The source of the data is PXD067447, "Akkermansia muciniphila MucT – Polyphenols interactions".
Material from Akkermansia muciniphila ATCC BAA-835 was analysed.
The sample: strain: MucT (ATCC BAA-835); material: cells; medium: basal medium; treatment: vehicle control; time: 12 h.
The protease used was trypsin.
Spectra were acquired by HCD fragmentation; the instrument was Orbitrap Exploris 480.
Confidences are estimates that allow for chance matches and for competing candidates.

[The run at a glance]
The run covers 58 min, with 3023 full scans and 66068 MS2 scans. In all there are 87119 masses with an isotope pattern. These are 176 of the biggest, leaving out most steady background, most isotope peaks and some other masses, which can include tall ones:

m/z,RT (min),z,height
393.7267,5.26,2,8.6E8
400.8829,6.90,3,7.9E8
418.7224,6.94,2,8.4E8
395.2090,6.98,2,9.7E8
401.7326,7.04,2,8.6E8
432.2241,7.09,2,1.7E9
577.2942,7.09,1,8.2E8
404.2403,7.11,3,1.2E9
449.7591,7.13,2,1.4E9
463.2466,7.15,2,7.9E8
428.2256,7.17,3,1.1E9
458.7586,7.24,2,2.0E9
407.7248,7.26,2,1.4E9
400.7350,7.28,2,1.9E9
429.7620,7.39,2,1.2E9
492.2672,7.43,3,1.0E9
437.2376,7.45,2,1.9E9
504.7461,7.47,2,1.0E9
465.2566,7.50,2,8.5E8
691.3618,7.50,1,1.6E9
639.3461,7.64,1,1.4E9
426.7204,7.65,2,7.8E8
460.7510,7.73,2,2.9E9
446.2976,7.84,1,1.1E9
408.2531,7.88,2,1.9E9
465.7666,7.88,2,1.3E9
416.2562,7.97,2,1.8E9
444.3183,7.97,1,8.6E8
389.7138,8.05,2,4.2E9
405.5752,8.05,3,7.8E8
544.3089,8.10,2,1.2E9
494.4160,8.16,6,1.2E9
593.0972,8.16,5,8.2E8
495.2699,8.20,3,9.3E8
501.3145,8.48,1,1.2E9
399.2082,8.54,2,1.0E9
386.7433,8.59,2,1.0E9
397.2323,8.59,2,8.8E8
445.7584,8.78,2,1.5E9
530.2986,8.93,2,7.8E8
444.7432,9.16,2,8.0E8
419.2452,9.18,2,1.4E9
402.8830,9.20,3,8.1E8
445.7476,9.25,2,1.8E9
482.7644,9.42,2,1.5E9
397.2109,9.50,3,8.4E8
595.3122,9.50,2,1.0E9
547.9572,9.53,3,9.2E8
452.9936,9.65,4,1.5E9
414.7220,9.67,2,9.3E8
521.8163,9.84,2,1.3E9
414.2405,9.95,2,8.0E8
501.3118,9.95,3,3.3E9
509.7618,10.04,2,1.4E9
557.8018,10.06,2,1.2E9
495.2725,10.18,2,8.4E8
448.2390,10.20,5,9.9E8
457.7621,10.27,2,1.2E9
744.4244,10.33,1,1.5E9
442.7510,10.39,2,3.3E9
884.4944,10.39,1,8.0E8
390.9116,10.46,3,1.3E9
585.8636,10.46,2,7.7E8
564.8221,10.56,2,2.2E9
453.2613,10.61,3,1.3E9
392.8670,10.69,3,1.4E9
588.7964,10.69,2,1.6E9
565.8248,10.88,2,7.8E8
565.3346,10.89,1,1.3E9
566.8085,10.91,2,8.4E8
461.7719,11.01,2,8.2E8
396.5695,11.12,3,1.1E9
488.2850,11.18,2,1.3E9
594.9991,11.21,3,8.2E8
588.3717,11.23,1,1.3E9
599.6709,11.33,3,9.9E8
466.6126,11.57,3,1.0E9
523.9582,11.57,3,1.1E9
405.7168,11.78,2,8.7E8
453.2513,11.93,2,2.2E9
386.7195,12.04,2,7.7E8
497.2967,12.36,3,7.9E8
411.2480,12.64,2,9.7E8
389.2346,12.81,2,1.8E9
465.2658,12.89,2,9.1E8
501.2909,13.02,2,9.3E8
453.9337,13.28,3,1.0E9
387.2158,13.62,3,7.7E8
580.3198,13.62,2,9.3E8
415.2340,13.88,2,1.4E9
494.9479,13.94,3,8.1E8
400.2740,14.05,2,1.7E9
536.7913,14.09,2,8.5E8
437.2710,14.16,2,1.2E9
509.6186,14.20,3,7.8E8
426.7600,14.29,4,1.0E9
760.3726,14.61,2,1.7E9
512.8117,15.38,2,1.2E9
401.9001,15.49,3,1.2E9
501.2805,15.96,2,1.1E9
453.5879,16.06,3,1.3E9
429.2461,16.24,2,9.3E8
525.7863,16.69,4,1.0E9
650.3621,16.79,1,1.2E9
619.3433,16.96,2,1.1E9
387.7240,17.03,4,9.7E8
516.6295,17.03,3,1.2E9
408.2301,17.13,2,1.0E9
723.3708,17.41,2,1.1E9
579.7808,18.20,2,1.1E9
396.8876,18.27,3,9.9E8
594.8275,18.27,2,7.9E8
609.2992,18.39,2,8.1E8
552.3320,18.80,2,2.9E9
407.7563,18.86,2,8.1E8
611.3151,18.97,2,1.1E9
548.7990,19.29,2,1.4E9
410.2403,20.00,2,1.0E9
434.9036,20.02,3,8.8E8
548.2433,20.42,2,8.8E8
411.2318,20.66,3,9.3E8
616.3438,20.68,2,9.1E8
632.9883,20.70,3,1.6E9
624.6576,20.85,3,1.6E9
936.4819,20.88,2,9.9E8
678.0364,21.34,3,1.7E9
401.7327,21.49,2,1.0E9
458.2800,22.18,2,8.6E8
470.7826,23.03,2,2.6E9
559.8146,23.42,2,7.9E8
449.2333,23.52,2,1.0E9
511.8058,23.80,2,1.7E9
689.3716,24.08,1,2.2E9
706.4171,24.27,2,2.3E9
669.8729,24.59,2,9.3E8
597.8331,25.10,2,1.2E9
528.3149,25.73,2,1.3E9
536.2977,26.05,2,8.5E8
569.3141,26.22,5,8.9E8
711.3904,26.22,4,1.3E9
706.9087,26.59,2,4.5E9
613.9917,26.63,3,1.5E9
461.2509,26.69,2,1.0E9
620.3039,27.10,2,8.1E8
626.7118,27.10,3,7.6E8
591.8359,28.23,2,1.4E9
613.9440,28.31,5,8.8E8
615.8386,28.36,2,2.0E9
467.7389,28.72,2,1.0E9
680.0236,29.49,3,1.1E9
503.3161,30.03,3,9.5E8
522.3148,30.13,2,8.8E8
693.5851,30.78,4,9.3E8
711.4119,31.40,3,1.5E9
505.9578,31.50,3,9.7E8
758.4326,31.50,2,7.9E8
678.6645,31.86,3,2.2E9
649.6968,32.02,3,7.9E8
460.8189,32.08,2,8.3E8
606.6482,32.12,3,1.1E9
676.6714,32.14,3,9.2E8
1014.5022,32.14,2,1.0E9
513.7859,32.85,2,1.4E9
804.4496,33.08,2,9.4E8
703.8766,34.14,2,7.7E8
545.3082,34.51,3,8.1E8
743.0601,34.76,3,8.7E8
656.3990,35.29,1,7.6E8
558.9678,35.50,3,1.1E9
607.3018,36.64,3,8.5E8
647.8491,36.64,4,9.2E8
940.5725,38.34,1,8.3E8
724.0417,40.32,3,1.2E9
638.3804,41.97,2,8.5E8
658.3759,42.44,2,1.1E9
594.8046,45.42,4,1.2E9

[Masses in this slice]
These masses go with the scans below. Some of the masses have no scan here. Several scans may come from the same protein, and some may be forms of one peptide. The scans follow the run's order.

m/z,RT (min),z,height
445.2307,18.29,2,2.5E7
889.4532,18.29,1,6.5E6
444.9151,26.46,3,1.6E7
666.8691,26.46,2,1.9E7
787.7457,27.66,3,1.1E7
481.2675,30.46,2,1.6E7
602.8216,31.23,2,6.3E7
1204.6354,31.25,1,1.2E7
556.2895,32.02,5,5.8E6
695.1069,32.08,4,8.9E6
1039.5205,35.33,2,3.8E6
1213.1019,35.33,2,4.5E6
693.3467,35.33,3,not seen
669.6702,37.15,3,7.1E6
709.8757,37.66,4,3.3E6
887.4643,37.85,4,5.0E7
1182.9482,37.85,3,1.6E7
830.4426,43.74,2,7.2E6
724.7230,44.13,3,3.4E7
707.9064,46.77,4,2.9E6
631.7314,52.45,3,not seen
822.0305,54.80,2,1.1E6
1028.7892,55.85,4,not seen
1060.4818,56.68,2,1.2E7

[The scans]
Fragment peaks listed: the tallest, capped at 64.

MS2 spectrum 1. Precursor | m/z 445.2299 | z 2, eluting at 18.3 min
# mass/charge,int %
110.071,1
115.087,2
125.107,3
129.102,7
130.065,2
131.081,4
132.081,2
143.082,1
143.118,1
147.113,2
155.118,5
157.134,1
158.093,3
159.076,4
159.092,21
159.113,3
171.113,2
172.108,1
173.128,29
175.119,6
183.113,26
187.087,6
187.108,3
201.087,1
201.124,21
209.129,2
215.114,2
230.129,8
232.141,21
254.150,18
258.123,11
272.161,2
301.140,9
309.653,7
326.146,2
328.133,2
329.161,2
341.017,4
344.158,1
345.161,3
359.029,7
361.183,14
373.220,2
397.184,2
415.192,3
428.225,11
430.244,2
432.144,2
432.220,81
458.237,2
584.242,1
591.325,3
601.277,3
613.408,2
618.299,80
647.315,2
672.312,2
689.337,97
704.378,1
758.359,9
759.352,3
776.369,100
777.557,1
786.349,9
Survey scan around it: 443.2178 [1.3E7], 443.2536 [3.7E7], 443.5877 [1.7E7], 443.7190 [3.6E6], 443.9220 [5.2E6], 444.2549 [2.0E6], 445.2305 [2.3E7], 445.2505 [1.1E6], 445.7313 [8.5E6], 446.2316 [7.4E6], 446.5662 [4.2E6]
What each peak is:
y1	175.119
y2	232.141
y3	361.183
y4	432.220
y5	618.299
y5++	309.653
y6	689.337
y7	776.369
b2	201.124
b3	272.161
b4	458.237
y1-NH3	158.093
y2-NH3	215.114
y3-NH3	344.158
y4-NH3	415.192
y5-NH3	601.277
y5-NH3++	301.140
y6-NH3	672.312
y7-H2O	758.359
b2-H2O	183.113
b3-H2O	254.150
a2	173.128
a4	430.244
int SA-CO	131.081
int SA	159.076
int AE	201.087
int AW-CO	230.129
int AW	258.123
int AWA	329.161
immonium W	159.092
Sequence: LSAWAEGR
Confidence in the match: firm, 99%
Protein: Type I phosphodiesterase/nucleotide pyrophosphatase (Amuc_0396, B2UNC3)

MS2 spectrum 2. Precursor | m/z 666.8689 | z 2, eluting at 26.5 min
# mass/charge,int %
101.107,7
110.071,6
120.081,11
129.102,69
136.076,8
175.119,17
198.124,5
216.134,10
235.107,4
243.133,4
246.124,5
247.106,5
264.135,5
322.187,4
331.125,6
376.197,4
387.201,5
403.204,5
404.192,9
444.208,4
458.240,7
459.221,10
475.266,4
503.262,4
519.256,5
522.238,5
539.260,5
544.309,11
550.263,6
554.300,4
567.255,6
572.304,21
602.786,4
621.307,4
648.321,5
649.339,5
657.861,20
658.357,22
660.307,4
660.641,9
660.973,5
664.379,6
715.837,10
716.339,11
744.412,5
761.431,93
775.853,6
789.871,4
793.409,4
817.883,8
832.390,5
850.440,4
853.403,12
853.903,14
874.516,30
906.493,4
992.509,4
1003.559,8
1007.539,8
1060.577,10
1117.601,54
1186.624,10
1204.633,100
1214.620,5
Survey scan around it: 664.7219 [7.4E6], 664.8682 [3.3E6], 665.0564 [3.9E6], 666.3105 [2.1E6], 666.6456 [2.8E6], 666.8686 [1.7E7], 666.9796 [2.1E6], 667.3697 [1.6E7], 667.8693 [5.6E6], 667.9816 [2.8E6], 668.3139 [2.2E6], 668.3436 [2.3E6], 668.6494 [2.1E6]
What each peak is:
y1	175.119
y2	322.187
y5	664.379
y6	761.431
y7	874.516
y8	1003.559
y9	1060.577
y10	1117.601
y11	1204.633
b2	216.134
b5	459.221
b6	572.304
y6-NH3	744.412
y11-H2O	1186.624
b2-H2O	198.124
b6-H2O	554.300
a1	101.107
a6	544.309
prec-H2O++	657.861
prec-NH3++	658.357
int EL	243.133
int SGGE	331.125
immonium F	120.081
Sequence: KSGGELPTQLFR
Confidence in the match: firm, 99%
Protein: Histidine--tRNA ligase (Amuc_1397, B2UKU8)

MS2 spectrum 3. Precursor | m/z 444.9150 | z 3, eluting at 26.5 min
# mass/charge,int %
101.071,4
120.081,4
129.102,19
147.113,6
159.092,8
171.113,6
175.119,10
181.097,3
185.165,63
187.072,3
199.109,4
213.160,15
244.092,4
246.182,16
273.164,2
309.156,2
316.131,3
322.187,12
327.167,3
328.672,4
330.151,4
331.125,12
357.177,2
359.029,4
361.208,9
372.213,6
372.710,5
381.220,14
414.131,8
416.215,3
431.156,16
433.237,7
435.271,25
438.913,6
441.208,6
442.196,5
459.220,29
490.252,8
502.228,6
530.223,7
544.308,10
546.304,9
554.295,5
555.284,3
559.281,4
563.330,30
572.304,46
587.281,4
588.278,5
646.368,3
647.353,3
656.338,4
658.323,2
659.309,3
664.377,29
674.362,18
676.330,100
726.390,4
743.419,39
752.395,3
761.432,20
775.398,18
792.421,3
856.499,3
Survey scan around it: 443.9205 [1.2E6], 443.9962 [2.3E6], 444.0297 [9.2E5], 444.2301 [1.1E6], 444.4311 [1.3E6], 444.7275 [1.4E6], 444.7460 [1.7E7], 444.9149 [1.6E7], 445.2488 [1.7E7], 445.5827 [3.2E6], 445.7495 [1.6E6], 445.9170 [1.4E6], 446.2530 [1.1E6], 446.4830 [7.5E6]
The same neutral mass as scan 2, in a different charge state and at about the same time. The peaks in common include scan 2's b5, b6, y1, y2, y5 and y6.
What each peak is:
y1	175.119
y2	322.187
y3	435.271
y4	563.330
y5	664.377
y6	761.432
y6++	381.220
b5	459.220
b6	572.304
y4-NH3	546.304
y5-H2O	646.368
y5-NH3	647.353
y6-H2O	743.419
y6-H2O++	372.213
y7-H2O	856.499
b2-NH3	199.109
b5-H2O	441.208
b5-NH3	442.196
b6-H2O	554.295
b8-H2O	752.395
a6	544.308
prec-H2O+++	438.913
int GE	187.072
int GGE	244.092
int PTQ-H2O	309.156
int PTQ	327.167
int SGGE	331.125
int GGEL	357.177
immonium Q	101.071
immonium F	120.081
Sequence: KSGGELPTQLFR
Confidence in the match: firm, 99%
Protein: Histidine--tRNA ligase (Amuc_1397, B2UKU8)
Likely co-fragmented peptide: LVWEDVK, 2+, precursor 444.75. Ions: y1 147.113, b2 213.160, y2 246.182, y3 361.208, y4 490.252, y5 676.330, y6 775.398

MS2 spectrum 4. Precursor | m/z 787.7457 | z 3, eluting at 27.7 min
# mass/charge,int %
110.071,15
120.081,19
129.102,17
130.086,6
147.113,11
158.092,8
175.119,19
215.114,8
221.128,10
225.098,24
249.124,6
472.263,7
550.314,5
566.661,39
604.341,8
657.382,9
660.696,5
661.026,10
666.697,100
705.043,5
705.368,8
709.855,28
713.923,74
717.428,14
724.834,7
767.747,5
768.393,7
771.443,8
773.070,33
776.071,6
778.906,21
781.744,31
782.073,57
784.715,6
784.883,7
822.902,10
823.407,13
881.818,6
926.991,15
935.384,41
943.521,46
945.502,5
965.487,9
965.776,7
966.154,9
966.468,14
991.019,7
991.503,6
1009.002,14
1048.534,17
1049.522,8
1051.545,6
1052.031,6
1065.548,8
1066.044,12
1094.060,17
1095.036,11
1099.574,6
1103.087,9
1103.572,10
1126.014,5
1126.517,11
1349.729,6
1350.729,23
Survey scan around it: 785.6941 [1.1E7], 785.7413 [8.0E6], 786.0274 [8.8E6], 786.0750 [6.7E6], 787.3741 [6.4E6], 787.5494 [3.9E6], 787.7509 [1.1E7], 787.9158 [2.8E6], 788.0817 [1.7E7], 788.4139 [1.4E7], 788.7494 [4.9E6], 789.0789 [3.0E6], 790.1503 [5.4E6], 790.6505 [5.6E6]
What each peak is:
y1	175.119
y6	604.341
y7	717.428
y9	943.521
y9++	472.263
y10++	550.314
y12++	657.382
y13++	713.923
y14++	771.443
y18+++	666.697
y19+++	705.043
b2	249.124
b8	935.384
b12++	709.855
b14++	822.902
b17++	965.487
b18++	1009.002
b19++	1065.548
b20++	1094.060
y1-NH3	158.092
y2-NH3	215.114
y17-NH3++	926.991
y18-NH3++	991.019
y19-NH3++	1048.534
a2	221.128
prec-H2O+++	781.744
prec-NH3+++	782.073
immonium F	120.081
b14++ iso1	823.407
b19++ iso1	1066.044
Sequence: FTDQGDRDITIRPELTASLGR
Confidence in the match: firm, 99%
Protein: Histidine--tRNA ligase (Amuc_1397, B2UKU8)

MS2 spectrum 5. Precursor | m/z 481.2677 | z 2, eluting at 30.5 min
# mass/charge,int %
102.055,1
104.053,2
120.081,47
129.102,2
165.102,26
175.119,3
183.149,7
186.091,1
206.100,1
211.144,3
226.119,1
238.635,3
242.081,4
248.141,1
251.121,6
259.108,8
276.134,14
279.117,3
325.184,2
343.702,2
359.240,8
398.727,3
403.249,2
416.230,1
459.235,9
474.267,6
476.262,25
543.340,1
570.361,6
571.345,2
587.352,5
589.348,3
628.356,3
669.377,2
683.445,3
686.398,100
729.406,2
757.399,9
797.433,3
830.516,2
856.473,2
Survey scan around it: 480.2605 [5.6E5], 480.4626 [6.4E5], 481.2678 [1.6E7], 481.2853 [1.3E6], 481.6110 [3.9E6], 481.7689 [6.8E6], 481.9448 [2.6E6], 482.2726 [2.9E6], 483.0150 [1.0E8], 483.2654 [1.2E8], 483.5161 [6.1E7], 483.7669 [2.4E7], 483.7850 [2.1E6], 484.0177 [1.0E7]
What each peak is:
y1	175.119
y4	476.262
y4++	238.635
y5	589.348
y6	686.398
y6++	343.702
b2	276.134
y4-NH3	459.235
y6-NH3	669.377
y7-NH3	797.433
b2-NH3	259.108
a2	248.141
int PL-CO	183.149
int PL	211.144
int QP	226.119
immonium F	120.081
Sequence: FQPLPGFR
Confidence in the match: good, 95%
Protein: Histidine--tRNA ligase (Amuc_1397, B2UKU8)
Likely co-fragmented peptide: VRFPAGEVIDIRA, 3+, precursor 481.61. Ions: y3 359.240, y4 474.267, y5 587.352, b6 628.356, b7 757.399, b8 856.473

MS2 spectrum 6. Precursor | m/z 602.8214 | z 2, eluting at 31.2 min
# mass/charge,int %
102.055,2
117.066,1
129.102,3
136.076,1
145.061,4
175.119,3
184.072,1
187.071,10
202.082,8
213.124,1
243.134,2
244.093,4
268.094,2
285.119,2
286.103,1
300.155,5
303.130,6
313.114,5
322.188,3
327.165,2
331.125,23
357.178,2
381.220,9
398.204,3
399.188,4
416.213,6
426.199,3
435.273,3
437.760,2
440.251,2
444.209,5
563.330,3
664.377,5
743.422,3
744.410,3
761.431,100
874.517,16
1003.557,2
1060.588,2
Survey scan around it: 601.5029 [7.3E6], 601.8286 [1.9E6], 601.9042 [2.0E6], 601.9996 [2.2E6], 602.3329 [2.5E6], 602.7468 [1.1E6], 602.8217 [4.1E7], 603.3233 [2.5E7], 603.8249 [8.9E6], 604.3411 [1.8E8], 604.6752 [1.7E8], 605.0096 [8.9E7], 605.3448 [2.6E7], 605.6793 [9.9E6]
Compared with scan 3, this peptide measures about 128.09 Da lighter. Recurring here: that scan's y1, y2, y3, y4, y5, y6 and y6++. Moved by the same mass: scan 3's b5 to 331.125 (b4 here), b6 to 444.209 (b5 here).
What each peak is:
y1	175.119
y2	322.188
y3	435.273
y4	563.330
y5	664.377
y6	761.431
y6++	381.220
y7	874.517
y7++	437.760
y8	1003.557
y9	1060.588
b2	145.061
b3	202.082
b4	331.125
b5	444.209
y6-H2O	743.422
y6-NH3	744.410
b3-H2O	184.072
b4-H2O	313.114
b5-H2O	426.199
a2	117.066
a4	303.130
a5	416.213
int GE	187.071
int EL	243.134
int GGE	244.093
int GEL	300.155
int PTQ	327.165
int GGEL	357.178
int LPTQ	440.251
immonium E	102.055
Sequence: SGGELPTQLFR
Confidence in the match: firm, 99%
Protein: Histidine--tRNA ligase (Amuc_1397, B2UKU8)

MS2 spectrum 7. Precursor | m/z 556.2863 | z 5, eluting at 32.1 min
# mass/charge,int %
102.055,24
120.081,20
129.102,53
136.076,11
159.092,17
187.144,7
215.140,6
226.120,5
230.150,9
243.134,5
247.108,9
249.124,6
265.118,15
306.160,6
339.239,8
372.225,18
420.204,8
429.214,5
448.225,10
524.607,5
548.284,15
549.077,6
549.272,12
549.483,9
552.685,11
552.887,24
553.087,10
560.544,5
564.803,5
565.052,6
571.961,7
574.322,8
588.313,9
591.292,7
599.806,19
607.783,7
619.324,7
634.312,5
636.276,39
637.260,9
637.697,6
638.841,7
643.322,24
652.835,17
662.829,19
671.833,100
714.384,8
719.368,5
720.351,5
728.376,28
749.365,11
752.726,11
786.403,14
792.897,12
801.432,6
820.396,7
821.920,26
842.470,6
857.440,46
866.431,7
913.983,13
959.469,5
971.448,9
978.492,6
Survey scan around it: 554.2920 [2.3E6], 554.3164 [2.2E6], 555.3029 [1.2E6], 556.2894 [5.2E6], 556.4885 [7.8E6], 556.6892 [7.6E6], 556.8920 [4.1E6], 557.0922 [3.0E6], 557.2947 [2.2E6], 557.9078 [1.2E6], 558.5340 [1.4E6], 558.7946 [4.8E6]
What each peak is:
y3	372.225
y9++	599.806
y10++	643.322
y10+++	429.214
y11++	671.833
y11+++	448.225
y12++	728.376
y13++	792.897
y14++	866.431
y15++	959.469
y18+++	752.726
y1-H2O	129.102
y9-NH3++	591.292
y10-H2O++	634.312
y11-H2O++	662.829
y12-H2O++	719.368
b6-H2O	714.384
b9-H2O++	588.313
b10-H2O++	652.835
a1	102.055
a2	265.118
prec-H2O^5	552.685
prec-NH3^5	552.887
int EI-CO	215.140
int PQ	226.120
int TK	230.150
int EI	243.134
int KPL	339.239
int PLKWFE	801.432
immonium F	120.081
immonium Y	136.076
immonium W	159.092
prec-NH3^5 iso1	553.087
Sequence: EYTKPLKWFEIGSCFRYEKPQK
Confidence in the match: good, 90%
Protein: Histidine--tRNA ligase (Amuc_1397, B2UKU8)

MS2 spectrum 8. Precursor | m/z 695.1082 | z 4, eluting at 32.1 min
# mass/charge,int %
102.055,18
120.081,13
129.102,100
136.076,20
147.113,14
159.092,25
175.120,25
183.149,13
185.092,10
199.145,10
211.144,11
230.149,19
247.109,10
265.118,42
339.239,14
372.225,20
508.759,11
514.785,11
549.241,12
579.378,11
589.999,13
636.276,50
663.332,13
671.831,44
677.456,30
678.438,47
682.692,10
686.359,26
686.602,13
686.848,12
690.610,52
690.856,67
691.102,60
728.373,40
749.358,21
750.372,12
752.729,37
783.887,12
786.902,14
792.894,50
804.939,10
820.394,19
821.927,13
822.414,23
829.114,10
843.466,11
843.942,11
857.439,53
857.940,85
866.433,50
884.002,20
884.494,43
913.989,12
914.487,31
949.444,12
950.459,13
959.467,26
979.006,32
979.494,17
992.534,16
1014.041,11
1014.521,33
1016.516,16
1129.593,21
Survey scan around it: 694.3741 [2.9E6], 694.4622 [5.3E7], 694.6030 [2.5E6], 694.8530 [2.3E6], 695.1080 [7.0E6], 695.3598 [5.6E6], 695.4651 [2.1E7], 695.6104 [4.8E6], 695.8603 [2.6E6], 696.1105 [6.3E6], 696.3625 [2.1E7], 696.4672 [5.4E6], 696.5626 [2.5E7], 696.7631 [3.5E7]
The same neutral mass as scan 7, in a different charge state and at about the same time. The peaks in common include scan 7's y3, y11++, y12++, y13++, y14++, y15++ and y18+++.
What each peak is:
y1	147.113
y3	372.225
y11++	671.831
y12++	728.373
y13++	792.894
y14++	866.433
y15++	959.467
y16+++	682.692
y18+++	752.729
y20+++	829.114
y1-H2O	129.102
y13-H2O++	783.887
y14-H2O++	857.439
y15-H2O++	950.459
y16-H2O++	1014.521
b7-NH3	843.466
b8-H2O++	514.785
a1	102.055
a2	265.118
prec-H2O++++	690.610
prec-NH3++++	690.856
int PL-CO	183.149
int PL	211.144
int TK	230.149
int KPL	339.239
immonium F	120.081
immonium Y	136.076
immonium W	159.092
prec-NH3++++ iso1	691.102
y14-H2O++ iso1	857.940
Sequence: EYTKPLKWFEIGSCFRYEKPQK
Confidence in the match: good, 90%
Protein: Histidine--tRNA ligase (Amuc_1397, B2UKU8)

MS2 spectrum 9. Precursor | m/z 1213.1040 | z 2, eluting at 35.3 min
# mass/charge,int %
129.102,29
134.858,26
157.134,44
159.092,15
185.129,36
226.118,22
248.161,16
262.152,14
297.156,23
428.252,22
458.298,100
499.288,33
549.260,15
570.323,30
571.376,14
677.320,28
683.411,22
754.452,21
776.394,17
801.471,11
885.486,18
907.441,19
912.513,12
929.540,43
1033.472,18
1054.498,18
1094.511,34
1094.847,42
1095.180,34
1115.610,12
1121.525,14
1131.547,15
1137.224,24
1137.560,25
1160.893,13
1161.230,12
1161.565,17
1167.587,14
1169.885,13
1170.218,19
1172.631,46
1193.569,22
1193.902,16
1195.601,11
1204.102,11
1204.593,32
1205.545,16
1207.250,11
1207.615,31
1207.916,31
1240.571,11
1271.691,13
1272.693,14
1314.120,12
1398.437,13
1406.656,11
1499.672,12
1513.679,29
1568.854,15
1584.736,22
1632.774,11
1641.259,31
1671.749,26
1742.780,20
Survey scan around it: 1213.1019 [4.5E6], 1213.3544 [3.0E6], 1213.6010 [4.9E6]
What each peak is:
y2	262.152
y5	549.260
y6	677.320
y7	776.394
y8	907.441
y9	1054.498
y10	1167.587
y13	1513.679
y14	1584.736
y15	1671.749
y16	1742.780
b2	185.129
b4	428.252
b5	499.288
b6	570.323
b7	683.411
b8	754.452
b10	912.513
b16-NH3	1632.774
a2	157.134
prec-H2O++	1204.102
prec-NH3++	1204.593
Sequence: ALKDAALASAGC(pam)DIFMVQASESR
Confidence in the match: fair, 70%
Protein: Histidine--tRNA ligase (Amuc_1397, B2UKU8), if the peptide is right

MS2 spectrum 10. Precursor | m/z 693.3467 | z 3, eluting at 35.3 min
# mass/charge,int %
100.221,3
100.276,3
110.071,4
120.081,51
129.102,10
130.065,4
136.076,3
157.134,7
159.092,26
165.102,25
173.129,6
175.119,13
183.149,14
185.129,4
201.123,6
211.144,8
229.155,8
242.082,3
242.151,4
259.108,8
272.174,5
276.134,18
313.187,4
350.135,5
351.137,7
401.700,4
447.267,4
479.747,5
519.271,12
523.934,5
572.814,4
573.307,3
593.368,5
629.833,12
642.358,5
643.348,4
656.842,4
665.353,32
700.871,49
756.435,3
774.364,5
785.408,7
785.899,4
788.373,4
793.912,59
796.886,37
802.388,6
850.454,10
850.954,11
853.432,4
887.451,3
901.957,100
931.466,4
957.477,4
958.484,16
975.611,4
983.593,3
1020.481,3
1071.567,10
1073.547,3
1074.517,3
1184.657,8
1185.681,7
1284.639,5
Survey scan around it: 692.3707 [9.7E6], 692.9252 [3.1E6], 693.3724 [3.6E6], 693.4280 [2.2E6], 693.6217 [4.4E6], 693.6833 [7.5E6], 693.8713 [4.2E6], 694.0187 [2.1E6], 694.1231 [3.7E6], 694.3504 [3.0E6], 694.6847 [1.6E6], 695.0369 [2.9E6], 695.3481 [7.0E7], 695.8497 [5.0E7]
What each peak is:
y1	175.119
y4	519.271
y7	802.388
y7++	401.700
y14++	796.886
y15++	853.432
y16++	901.957
b2	276.134
y14-NH3++	788.373
y17-NH3++	957.477
b2-NH3	259.108
immonium F	120.081
Sequence: FQPLPGFRDFAPADC(pam)AVR
Confidence in the match: tentative, 40%
Protein: Histidine--tRNA ligase (Amuc_1397, B2UKU8), if the peptide is right

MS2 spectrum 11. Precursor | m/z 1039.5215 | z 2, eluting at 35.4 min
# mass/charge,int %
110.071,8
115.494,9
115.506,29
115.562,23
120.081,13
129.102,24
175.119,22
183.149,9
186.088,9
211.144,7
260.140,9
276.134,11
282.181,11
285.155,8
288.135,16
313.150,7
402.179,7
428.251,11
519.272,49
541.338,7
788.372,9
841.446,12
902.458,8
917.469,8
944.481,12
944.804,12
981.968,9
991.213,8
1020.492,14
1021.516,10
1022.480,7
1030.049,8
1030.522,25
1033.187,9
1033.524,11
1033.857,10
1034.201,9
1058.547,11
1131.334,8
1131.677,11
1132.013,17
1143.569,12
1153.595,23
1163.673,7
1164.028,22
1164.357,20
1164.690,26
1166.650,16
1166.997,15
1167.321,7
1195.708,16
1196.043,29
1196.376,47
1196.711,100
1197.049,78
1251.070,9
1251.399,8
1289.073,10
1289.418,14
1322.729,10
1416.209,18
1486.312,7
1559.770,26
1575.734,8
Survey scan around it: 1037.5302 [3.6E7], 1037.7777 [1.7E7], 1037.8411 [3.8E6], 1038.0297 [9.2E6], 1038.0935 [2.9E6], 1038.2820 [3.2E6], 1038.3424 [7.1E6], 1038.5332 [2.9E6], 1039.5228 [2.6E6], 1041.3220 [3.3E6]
What each peak is:
y1	175.119
y4	519.272
y9	1020.492
b2	276.134
b9	1058.547
b14	1559.770
y14-NH3	1575.734
y14-NH3++	788.372
prec-H2O++	1030.522
immonium F	120.081
Sequence: FQPLPGFRDFAPADC(pam)AVR
Confidence in the match: tentative, 40%
Protein: Histidine--tRNA ligase (Amuc_1397, B2UKU8), if the peptide is right

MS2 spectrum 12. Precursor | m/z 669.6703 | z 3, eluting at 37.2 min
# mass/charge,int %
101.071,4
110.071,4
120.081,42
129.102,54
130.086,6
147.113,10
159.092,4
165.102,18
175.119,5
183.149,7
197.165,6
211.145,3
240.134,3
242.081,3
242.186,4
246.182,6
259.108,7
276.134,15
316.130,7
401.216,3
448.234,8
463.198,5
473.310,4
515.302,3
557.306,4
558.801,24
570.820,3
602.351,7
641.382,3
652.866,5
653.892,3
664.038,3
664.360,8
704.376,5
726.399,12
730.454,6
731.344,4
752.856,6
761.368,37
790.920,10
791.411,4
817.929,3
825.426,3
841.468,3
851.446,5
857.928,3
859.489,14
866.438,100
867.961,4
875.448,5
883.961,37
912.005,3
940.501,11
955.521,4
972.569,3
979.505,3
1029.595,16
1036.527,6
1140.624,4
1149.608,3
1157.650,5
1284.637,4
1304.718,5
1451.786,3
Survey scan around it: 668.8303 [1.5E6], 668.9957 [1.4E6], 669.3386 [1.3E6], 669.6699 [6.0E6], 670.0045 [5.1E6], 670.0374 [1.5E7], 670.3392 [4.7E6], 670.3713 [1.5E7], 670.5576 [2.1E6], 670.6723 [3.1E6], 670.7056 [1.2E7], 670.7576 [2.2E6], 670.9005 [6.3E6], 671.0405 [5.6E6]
Compared with scan 5, this peptide measures about 1045.47 Da heavier. Shared peaks include scan 5's b2 and y1. Moved by the same mass, divided by the ion's charge: scan 5's y4++ to 761.368 (y14++ here), y6++ to 866.438 (y16++ here).
What each peak is:
y1	175.119
y4	448.234
y7	731.344
y14++	761.368
y16++	866.438
b2	276.134
y14-NH3++	752.856
y16-NH3++	857.928
b2-NH3	259.108
int APA	240.134
immonium Q	101.071
immonium F	120.081
Sequence: FQPLPGFRDFAPADCAVR
Confidence in the match: good, 90%
Protein: Histidine--tRNA ligase (Amuc_1397, B2UKU8)
Likely co-fragmented peptide: KIWEFFQGIEKEGGIVK, 3+, precursor 670.04. Ions: y1 147.113, b2 242.186, y2 246.182, y5 473.310, b4 557.306, y6 602.351, b5 704.376, b6 851.446, y8 859.489, y9 972.569, b7 979.505, y10 1029.595, b8 1036.527, b9 1149.608, y11 1157.650, y12 1304.718, y13 1451.786

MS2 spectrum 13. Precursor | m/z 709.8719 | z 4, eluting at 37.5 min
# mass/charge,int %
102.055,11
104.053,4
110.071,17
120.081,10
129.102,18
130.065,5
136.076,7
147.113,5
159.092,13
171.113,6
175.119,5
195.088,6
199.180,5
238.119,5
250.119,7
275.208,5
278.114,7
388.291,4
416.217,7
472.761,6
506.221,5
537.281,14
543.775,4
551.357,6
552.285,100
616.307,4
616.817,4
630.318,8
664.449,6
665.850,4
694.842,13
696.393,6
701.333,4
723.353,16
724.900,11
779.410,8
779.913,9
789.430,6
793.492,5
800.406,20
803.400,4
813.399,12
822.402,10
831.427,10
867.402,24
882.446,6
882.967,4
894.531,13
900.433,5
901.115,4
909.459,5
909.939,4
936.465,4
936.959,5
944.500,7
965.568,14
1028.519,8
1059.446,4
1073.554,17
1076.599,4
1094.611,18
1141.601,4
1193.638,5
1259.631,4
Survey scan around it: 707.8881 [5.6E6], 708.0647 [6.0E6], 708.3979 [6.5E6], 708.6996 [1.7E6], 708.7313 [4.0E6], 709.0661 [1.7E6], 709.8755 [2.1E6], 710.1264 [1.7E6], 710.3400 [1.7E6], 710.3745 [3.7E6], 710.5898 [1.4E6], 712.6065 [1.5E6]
What each peak is:
y1	147.113
y2	275.208
y3	388.291
y4	551.357
y6	793.492
y7	894.531
y8	965.568
y9	1094.611
y12++	696.393
y13++	724.900
y14++	789.430
b2	171.113
b7	831.427
b7++	416.217
b8++	472.761
b9	1073.554
b9++	537.281
b10	1259.631
b10++	630.318
b11++	694.842
b12++	723.353
b14++	822.402
b16++	936.465
y1-H2O	129.102
y9-H2O	1076.599
b14-H2O++	813.399
immonium E	102.055
immonium H	110.071
immonium F	120.081
immonium Y	136.076
immonium W	159.092
b16++ iso1	936.959
Sequence: VAHRYGFLEWEGPTVEATELYLKK
Confidence in the match: firm, 99%
Protein: Histidine--tRNA ligase (Amuc_1397, B2UKU8)
Likely co-fragmented peptide: NYIDIPGDGIWR, 2+, precursor 709.86. Ions: y1 175.119, b2 278.114, b4 506.221, y7 800.406, y9 1028.519, y10 1141.601

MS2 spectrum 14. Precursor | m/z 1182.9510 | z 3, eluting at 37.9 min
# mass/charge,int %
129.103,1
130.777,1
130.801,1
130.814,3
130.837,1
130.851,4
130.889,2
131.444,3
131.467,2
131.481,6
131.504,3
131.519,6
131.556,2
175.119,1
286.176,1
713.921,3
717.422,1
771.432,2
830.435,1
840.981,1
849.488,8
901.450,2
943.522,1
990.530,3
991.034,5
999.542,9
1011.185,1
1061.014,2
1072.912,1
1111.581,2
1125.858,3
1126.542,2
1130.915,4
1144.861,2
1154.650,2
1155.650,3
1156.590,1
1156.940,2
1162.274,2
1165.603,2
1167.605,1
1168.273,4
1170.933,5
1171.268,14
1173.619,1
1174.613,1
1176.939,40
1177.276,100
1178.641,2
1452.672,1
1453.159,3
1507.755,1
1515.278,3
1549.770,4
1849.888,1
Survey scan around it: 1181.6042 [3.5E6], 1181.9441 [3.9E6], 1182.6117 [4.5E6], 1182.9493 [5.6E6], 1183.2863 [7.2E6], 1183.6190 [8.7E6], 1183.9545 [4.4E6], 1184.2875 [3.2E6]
Relative to scan 4, the neutral mass is about 1185.62 Da heavier. Shared peaks include scan 4's y1, y7, y9, y13++ and y14++.
What each peak is:
y1	175.119
y7	717.422
y9	943.522
y13++	713.921
y14++	771.432
y15++	849.488
y18++	999.542
b14	1549.770
b17	1849.888
b19++	1061.014
y15-NH3++	840.981
y18-H2O++	990.530
y18-NH3++	991.034
prec-H2O+++	1176.939
prec-NH3+++	1177.276
int LTA	286.176
Sequence: SGGELPTQLFRFTDQGDRDITIRPELTASLGR
Confidence in the match: tentative, 60%
Protein: Histidine--tRNA ligase (Amuc_1397, B2UKU8), if the peptide is right

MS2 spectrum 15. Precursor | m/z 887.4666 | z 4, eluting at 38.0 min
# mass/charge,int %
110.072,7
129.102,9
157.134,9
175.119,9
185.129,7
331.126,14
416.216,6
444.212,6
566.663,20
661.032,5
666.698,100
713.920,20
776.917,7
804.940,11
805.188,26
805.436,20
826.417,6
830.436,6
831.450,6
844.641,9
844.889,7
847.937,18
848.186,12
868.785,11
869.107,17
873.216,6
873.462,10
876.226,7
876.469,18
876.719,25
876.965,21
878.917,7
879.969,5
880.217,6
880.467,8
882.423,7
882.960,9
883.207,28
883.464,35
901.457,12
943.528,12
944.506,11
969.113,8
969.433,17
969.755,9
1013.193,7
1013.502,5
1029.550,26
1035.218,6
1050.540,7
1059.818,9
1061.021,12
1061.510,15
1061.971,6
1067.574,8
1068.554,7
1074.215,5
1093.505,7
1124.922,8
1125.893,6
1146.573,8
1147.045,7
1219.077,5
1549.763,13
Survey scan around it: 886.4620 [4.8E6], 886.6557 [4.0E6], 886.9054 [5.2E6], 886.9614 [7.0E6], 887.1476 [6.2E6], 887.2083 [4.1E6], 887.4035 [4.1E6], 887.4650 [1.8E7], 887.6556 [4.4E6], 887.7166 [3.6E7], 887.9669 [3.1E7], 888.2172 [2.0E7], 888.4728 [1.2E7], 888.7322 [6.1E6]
Relative to scan 4, this peptide measures about 1185.62 Da heavier. Recurring here: that scan's y1, y9, y13++ and y18+++.
What each peak is:
y1	175.119
y9	943.528
y13++	713.920
y15+++	566.663
y18+++	666.698
y27+++	1035.218
b4	331.126
b5	444.212
b9	883.464
b14	1549.763
b19++	1061.021
b23+++	868.785
b31+++	1124.922
b10-NH3	1013.502
a5	416.216
prec-H2O++++	882.960
prec-NH3++++	883.207
Sequence: SGGELPTQLFRFTDQGDRDITIRPELTASLGR
Confidence in the match: good, 90%
Protein: Histidine--tRNA ligase (Amuc_1397, B2UKU8)

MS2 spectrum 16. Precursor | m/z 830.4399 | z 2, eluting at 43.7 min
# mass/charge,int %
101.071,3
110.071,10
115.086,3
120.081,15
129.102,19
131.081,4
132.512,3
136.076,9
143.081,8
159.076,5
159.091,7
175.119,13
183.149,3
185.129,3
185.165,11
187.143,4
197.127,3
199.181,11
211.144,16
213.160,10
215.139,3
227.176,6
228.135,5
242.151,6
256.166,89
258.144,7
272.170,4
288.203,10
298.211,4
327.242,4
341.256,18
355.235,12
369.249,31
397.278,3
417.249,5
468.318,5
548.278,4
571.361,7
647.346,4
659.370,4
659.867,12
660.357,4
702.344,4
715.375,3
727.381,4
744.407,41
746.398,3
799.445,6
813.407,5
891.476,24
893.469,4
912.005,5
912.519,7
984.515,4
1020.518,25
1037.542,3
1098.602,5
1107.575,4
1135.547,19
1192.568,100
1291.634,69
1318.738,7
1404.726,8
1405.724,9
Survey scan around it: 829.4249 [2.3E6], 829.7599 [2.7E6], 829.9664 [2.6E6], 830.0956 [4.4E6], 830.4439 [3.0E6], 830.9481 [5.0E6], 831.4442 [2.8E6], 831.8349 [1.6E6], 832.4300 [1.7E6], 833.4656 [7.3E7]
What each peak is:
y1	175.119
y2	288.203
y3	417.249
y6	744.407
y7	891.476
y8	1020.518
y9	1135.547
y10	1192.568
y11	1291.634
y12	1404.726
b2	143.081
b3	256.166
b4	369.249
b5	468.318
y6-NH3	727.381
a2	115.086
a4	341.256
int AL	185.129
int IV-CO	185.165
int PV	197.127
int LI-CO	199.181
int IV	213.160
int LI	227.176
int ALI	298.211
int ALIV	397.278
immonium F	120.081
y12 iso1	1405.724
Sequence: AALIVGDEFPVMELR
Confidence in the match: firm, 99%
Protein: Histidine--tRNA ligase (Amuc_1397, B2UKU8)
Likely co-fragmented peptide: SAVLTGYELGLSRYLKNGSDVWLNNPVVTR, 4+, precursor 831.20. Ions: b2 159.076, b3 258.144, y5 571.361, y7 799.445, y9 1098.602

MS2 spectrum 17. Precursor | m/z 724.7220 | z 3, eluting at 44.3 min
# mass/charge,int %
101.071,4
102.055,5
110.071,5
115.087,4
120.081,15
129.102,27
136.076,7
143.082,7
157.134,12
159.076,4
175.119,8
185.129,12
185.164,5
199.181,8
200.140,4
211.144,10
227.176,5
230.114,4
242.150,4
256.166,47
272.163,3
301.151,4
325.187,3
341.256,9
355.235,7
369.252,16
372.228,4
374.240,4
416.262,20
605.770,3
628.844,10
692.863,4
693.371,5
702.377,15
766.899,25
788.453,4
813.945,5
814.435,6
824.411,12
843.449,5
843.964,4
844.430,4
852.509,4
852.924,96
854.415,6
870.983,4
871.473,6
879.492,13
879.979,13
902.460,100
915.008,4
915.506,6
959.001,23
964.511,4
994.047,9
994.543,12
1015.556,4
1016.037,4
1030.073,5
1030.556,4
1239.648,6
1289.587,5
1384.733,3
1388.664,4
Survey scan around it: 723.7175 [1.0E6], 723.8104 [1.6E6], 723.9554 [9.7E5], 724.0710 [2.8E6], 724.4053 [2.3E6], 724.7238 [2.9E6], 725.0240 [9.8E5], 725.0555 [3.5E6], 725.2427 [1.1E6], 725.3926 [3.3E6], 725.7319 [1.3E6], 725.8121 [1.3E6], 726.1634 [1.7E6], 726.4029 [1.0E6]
Relative to scan 16, the neutral mass is about 512.28 Da heavier. The peaks in common include scan 16's b2, b3, b4 and y1.
What each peak is:
y1	175.119
y4	416.262
y11++	628.844
y12++	702.377
y13++	766.899
y14++	824.411
y15++	852.924
y16++	902.460
y17++	959.001
b2	143.082
b3	256.166
b4	369.252
y11-NH3	1239.648
y12-H2O++	693.371
a2	115.087
a4	341.256
int AL-CO	157.134
int AL	185.129
int LI-CO	199.181
int LI	227.176
int LGA	242.150
immonium E	102.055
immonium F	120.081
Sequence: AALIVGDEFPVMELRDLGAR
Confidence in the match: firm, 99%
Protein: Histidine--tRNA ligase (Amuc_1397, B2UKU8)

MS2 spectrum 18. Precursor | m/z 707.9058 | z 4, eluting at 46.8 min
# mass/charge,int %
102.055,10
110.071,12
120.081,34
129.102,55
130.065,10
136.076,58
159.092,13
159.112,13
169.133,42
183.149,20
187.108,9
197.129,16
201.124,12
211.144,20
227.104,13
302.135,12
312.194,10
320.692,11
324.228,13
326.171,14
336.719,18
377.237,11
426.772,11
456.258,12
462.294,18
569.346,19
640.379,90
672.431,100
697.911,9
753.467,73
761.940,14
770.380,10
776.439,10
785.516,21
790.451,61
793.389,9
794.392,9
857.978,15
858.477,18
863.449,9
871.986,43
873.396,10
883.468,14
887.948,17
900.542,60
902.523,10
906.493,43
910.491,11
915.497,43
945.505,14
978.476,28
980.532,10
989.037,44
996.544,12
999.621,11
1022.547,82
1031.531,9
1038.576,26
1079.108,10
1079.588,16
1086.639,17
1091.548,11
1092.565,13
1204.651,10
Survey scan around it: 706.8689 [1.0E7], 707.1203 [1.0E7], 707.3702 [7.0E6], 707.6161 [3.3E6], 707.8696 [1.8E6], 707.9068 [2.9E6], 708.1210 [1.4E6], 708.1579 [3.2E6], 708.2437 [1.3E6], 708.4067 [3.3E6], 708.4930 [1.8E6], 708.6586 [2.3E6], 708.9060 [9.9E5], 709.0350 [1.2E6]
What each peak is:
y4	462.294
y6	672.431
y6++	336.719
y7	785.516
y8	900.542
y9	999.621
y10	1086.639
y18++	989.037
y19++	1038.576
b4	456.258
b5	569.346
b6	640.379
b6++	320.692
b7	753.467
b7++	377.237
b8++	426.772
b13++	697.911
b14++	761.940
b15++	790.451
b16++	871.986
b17++	915.497
b19++	1022.547
y1-H2O	129.102
y18-NH3++	980.532
b17-H2O++	906.493
int VS-CO	159.112
int LP-CO	183.149
int VS	187.108
int LP	211.144
int SVD	302.135
int PLT	312.194
int LPL	324.228
int DLP	326.171
immonium E	102.055
immonium Y	136.076
Sequence: RAEVLAIVSALRDQGYSVDLPLTLTK
Confidence in the match: firm, 99%
Protein: Histidine--tRNA ligase (Amuc_1397, B2UKU8)

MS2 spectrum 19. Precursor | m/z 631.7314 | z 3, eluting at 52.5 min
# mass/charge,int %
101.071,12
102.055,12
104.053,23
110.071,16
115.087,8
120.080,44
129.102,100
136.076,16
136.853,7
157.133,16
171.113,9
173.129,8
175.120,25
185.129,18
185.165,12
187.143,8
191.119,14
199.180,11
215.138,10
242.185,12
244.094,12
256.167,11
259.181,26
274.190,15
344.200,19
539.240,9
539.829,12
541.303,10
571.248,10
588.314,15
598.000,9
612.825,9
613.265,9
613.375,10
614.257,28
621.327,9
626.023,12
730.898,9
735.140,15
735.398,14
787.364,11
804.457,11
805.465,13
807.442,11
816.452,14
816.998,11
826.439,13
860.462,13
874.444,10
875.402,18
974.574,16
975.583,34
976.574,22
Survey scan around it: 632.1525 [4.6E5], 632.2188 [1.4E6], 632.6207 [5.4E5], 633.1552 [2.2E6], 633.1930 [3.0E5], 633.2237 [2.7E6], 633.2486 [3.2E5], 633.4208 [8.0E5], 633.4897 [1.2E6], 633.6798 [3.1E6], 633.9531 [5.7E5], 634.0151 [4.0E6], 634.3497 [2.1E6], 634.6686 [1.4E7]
What each peak is:
y1	175.120
b2	242.185
Sequence: KLPRTRVAVIDVVALSR
Confidence in the match: speculative, 35%
Protein: a variant or close relative of Type I phosphodiesterase/nucleotide pyrophosphatase (Amuc_0396, B2UNC3), if the peptide is right

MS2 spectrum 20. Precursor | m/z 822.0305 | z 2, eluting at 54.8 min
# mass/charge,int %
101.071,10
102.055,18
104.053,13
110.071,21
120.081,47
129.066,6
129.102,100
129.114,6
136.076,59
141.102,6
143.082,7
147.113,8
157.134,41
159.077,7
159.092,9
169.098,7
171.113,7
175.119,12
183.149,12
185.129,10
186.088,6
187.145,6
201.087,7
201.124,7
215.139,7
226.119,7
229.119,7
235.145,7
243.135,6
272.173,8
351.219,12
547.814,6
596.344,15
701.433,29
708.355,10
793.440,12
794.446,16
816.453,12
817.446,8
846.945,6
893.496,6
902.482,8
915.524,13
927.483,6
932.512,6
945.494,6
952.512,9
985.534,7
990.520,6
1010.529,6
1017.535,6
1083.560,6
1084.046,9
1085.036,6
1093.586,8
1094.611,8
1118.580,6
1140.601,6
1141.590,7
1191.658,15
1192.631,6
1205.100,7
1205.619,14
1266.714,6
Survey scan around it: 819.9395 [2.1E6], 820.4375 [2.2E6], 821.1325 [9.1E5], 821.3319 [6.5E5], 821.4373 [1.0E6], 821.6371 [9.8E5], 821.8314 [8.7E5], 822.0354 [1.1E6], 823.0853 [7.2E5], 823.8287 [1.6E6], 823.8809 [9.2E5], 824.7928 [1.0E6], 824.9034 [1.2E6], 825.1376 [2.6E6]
What each peak is: nothing assigned
Sequence: not identified

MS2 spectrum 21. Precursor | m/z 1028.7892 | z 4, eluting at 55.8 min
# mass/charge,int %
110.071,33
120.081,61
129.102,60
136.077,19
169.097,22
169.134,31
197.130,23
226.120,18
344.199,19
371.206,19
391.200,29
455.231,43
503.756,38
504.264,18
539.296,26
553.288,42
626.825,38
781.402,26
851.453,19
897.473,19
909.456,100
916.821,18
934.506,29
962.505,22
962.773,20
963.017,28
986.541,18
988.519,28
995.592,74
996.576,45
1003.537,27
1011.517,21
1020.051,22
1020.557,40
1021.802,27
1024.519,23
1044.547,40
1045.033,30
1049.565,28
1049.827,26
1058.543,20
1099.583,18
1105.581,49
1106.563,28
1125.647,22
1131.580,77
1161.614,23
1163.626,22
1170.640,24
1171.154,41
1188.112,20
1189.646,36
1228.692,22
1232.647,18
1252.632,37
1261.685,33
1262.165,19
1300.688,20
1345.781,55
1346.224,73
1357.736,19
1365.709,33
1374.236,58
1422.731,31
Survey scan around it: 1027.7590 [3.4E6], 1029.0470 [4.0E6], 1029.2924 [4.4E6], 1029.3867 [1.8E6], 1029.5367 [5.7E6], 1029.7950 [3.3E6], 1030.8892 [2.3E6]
What each peak is:
y7	851.453
y10	1163.626
y11	1300.688
y20++	1131.580
y21++	1188.112
y24+++	897.473
b3	371.206
b5	539.296
b7	781.402
b7++	391.200
b8	909.456
b8++	455.231
b9++	503.756
b10	1105.581
b10++	553.288
b11	1252.632
b11++	626.825
b12	1365.709
b13	1422.731
b4-NH3++	226.120
prec-NH3++++	1024.519
int PVF	344.199
immonium H	110.071
immonium F	120.081
Sequence: DRVPANQQPVFIGPAFLPEIHAAEDVHQAILSVFEKE
Confidence in the match: good, 90%
Protein: Type I phosphodiesterase/nucleotide pyrophosphatase (Amuc_0396, B2UNC3)

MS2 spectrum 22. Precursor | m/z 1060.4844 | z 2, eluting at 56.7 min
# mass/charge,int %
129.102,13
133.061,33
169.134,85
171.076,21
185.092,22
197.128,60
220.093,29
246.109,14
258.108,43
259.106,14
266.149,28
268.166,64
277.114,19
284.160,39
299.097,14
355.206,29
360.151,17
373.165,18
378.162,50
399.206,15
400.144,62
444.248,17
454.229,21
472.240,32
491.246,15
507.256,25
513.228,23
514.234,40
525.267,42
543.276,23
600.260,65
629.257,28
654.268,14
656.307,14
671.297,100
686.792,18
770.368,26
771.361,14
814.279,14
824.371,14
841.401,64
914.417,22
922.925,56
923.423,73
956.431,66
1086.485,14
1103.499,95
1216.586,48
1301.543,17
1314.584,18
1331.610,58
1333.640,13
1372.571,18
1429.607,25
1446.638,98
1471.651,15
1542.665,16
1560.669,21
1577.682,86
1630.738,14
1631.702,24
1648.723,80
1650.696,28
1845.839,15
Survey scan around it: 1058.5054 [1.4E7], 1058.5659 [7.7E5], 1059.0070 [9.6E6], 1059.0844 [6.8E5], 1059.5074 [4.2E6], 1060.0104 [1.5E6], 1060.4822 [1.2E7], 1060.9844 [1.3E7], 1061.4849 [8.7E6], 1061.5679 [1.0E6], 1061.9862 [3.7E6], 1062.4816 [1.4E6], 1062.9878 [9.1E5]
What each peak is:
y1	133.061
y2	220.093
y3	277.114
y4	378.162
y5	491.246
y10	956.431
y11	1103.499
y12	1216.586
y13	1331.610
y14	1446.638
y15	1577.682
y16	1648.723
b5	472.240
b6	543.276
b12	1301.543
b13	1372.571
b14	1471.651
b15	1542.665
y3-H2O	259.106
y4-H2O	360.151
y11-NH3	1086.485
y13-NH3	1314.584
y14-NH3	1429.607
y16-NH3	1631.702
b2-H2O	171.076
b3-H2O	258.108
b5-H2O	454.229
b6-H2O	525.267
b7-H2O	656.307
a5	444.248
int PV-CO	169.134
int SP	185.092
int PV	197.128
int TGS	246.109
int SPV-H2O	266.149
int PVA	268.166
int SPV	284.160
int PVAM	399.206
int PVAMD	514.234
int PVAMDD	629.257
Sequence: TSSPVAMDDLFDAVASLTGSN and a sodium ion in place of a proton (+21.982 Da), position not fixed by the fragments
Confidence in the match: good, 90%
Protein: Histidine--tRNA ligase (Amuc_1397, B2UKU8)

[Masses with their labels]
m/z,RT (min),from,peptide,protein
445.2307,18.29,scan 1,LSAWAEGR,Type I phosphodiesterase/nucleotide pyrophosphatase (B2UNC3)
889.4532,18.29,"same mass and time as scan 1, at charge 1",LSAWAEGR,Type I phosphodiesterase/nucleotide pyrophosphatase (B2UNC3)
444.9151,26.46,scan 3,KSGGELPTQLFR,Histidine--tRNA ligase (B2UKU8)
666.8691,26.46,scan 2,KSGGELPTQLFR,Histidine--tRNA ligase (B2UKU8)
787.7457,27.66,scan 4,FTDQGDRDITIRPELTASLGR,Histidine--tRNA ligase (B2UKU8)
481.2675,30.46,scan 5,FQPLPGFR,Histidine--tRNA ligase (B2UKU8)
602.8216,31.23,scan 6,SGGELPTQLFR,Histidine--tRNA ligase (B2UKU8)
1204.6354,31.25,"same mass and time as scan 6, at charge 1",SGGELPTQLFR,Histidine--tRNA ligase (B2UKU8)
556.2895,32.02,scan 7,EYTKPLKWFEIGSCFRYEKPQK,Histidine--tRNA ligase (B2UKU8)
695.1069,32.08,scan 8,EYTKPLKWFEIGSCFRYEKPQK,Histidine--tRNA ligase (B2UKU8)
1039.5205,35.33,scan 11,FQPLPGFRDFAPADC(pam)AVR (only a guess),"Histidine--tRNA ligase (B2UKU8), if the peptide is right"
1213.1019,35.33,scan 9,ALKDAALASAGC(pam)DIFMVQASESR (uncertain),"Histidine--tRNA ligase (B2UKU8), if the peptide is right"
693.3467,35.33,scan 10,FQPLPGFRDFAPADC(pam)AVR (only a guess),"Histidine--tRNA ligase (B2UKU8), if the peptide is right"
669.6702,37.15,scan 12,FQPLPGFRDFAPADCAVR,Histidine--tRNA ligase (B2UKU8)
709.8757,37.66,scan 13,VAHRYGFLEWEGPTVEATELYLKK,Histidine--tRNA ligase (B2UKU8)
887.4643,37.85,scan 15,SGGELPTQLFRFTDQGDRDITIRPELTASLGR,Histidine--tRNA ligase (B2UKU8)
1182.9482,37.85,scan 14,SGGELPTQLFRFTDQGDRDITIRPELTASLGR (uncertain),"Histidine--tRNA ligase (B2UKU8), if the peptide is right"
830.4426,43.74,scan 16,AALIVGDEFPVMELR,Histidine--tRNA ligase (B2UKU8)
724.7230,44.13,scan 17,AALIVGDEFPVMELRDLGAR,Histidine--tRNA ligase (B2UKU8)
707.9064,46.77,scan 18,RAEVLAIVSALRDQGYSVDLPLTLTK,Histidine--tRNA ligase (B2UKU8)
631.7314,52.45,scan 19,KLPRTRVAVIDVVALSR (only a guess),"a variant or close relative of Type I phosphodiesterase/nucleotide pyrophosphatase (B2UNC3), if the peptide is right"
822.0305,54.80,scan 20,unlabelled,-
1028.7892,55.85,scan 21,DRVPANQQPVFIGPAFLPEIHAAEDVHQAILSVFEKE,Type I phosphodiesterase/nucleotide pyrophosphatase (B2UNC3)
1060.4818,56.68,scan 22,TSSPVAMDDLFDAVASLTGSN with a sodium ion in place of a proton (+21.982 Da) (unlocalised),Histidine--tRNA ligase (B2UKU8)

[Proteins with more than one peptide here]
- Scans 1 and 21: 2 peptides of Type I phosphodiesterase/nucleotide pyrophosphatase (Amuc_0396, B2UNC3). These scans cover residues 39-46 and 435-471 of its 471 residues. Scan 19 may belong here too.
- Scans 2, 3, 4, 5, 6, 7, 8, 12, 13, 15, 16, 17, 18 and 22: 12 peptides of Histidine--tRNA ligase (Amuc_1397, B2UKU8). These scans cover residues 6-23, 33-88, 96-117, 344-369 and 384-424 of its 424 residues. Scans 9, 10, 11 and 14 may belong here too.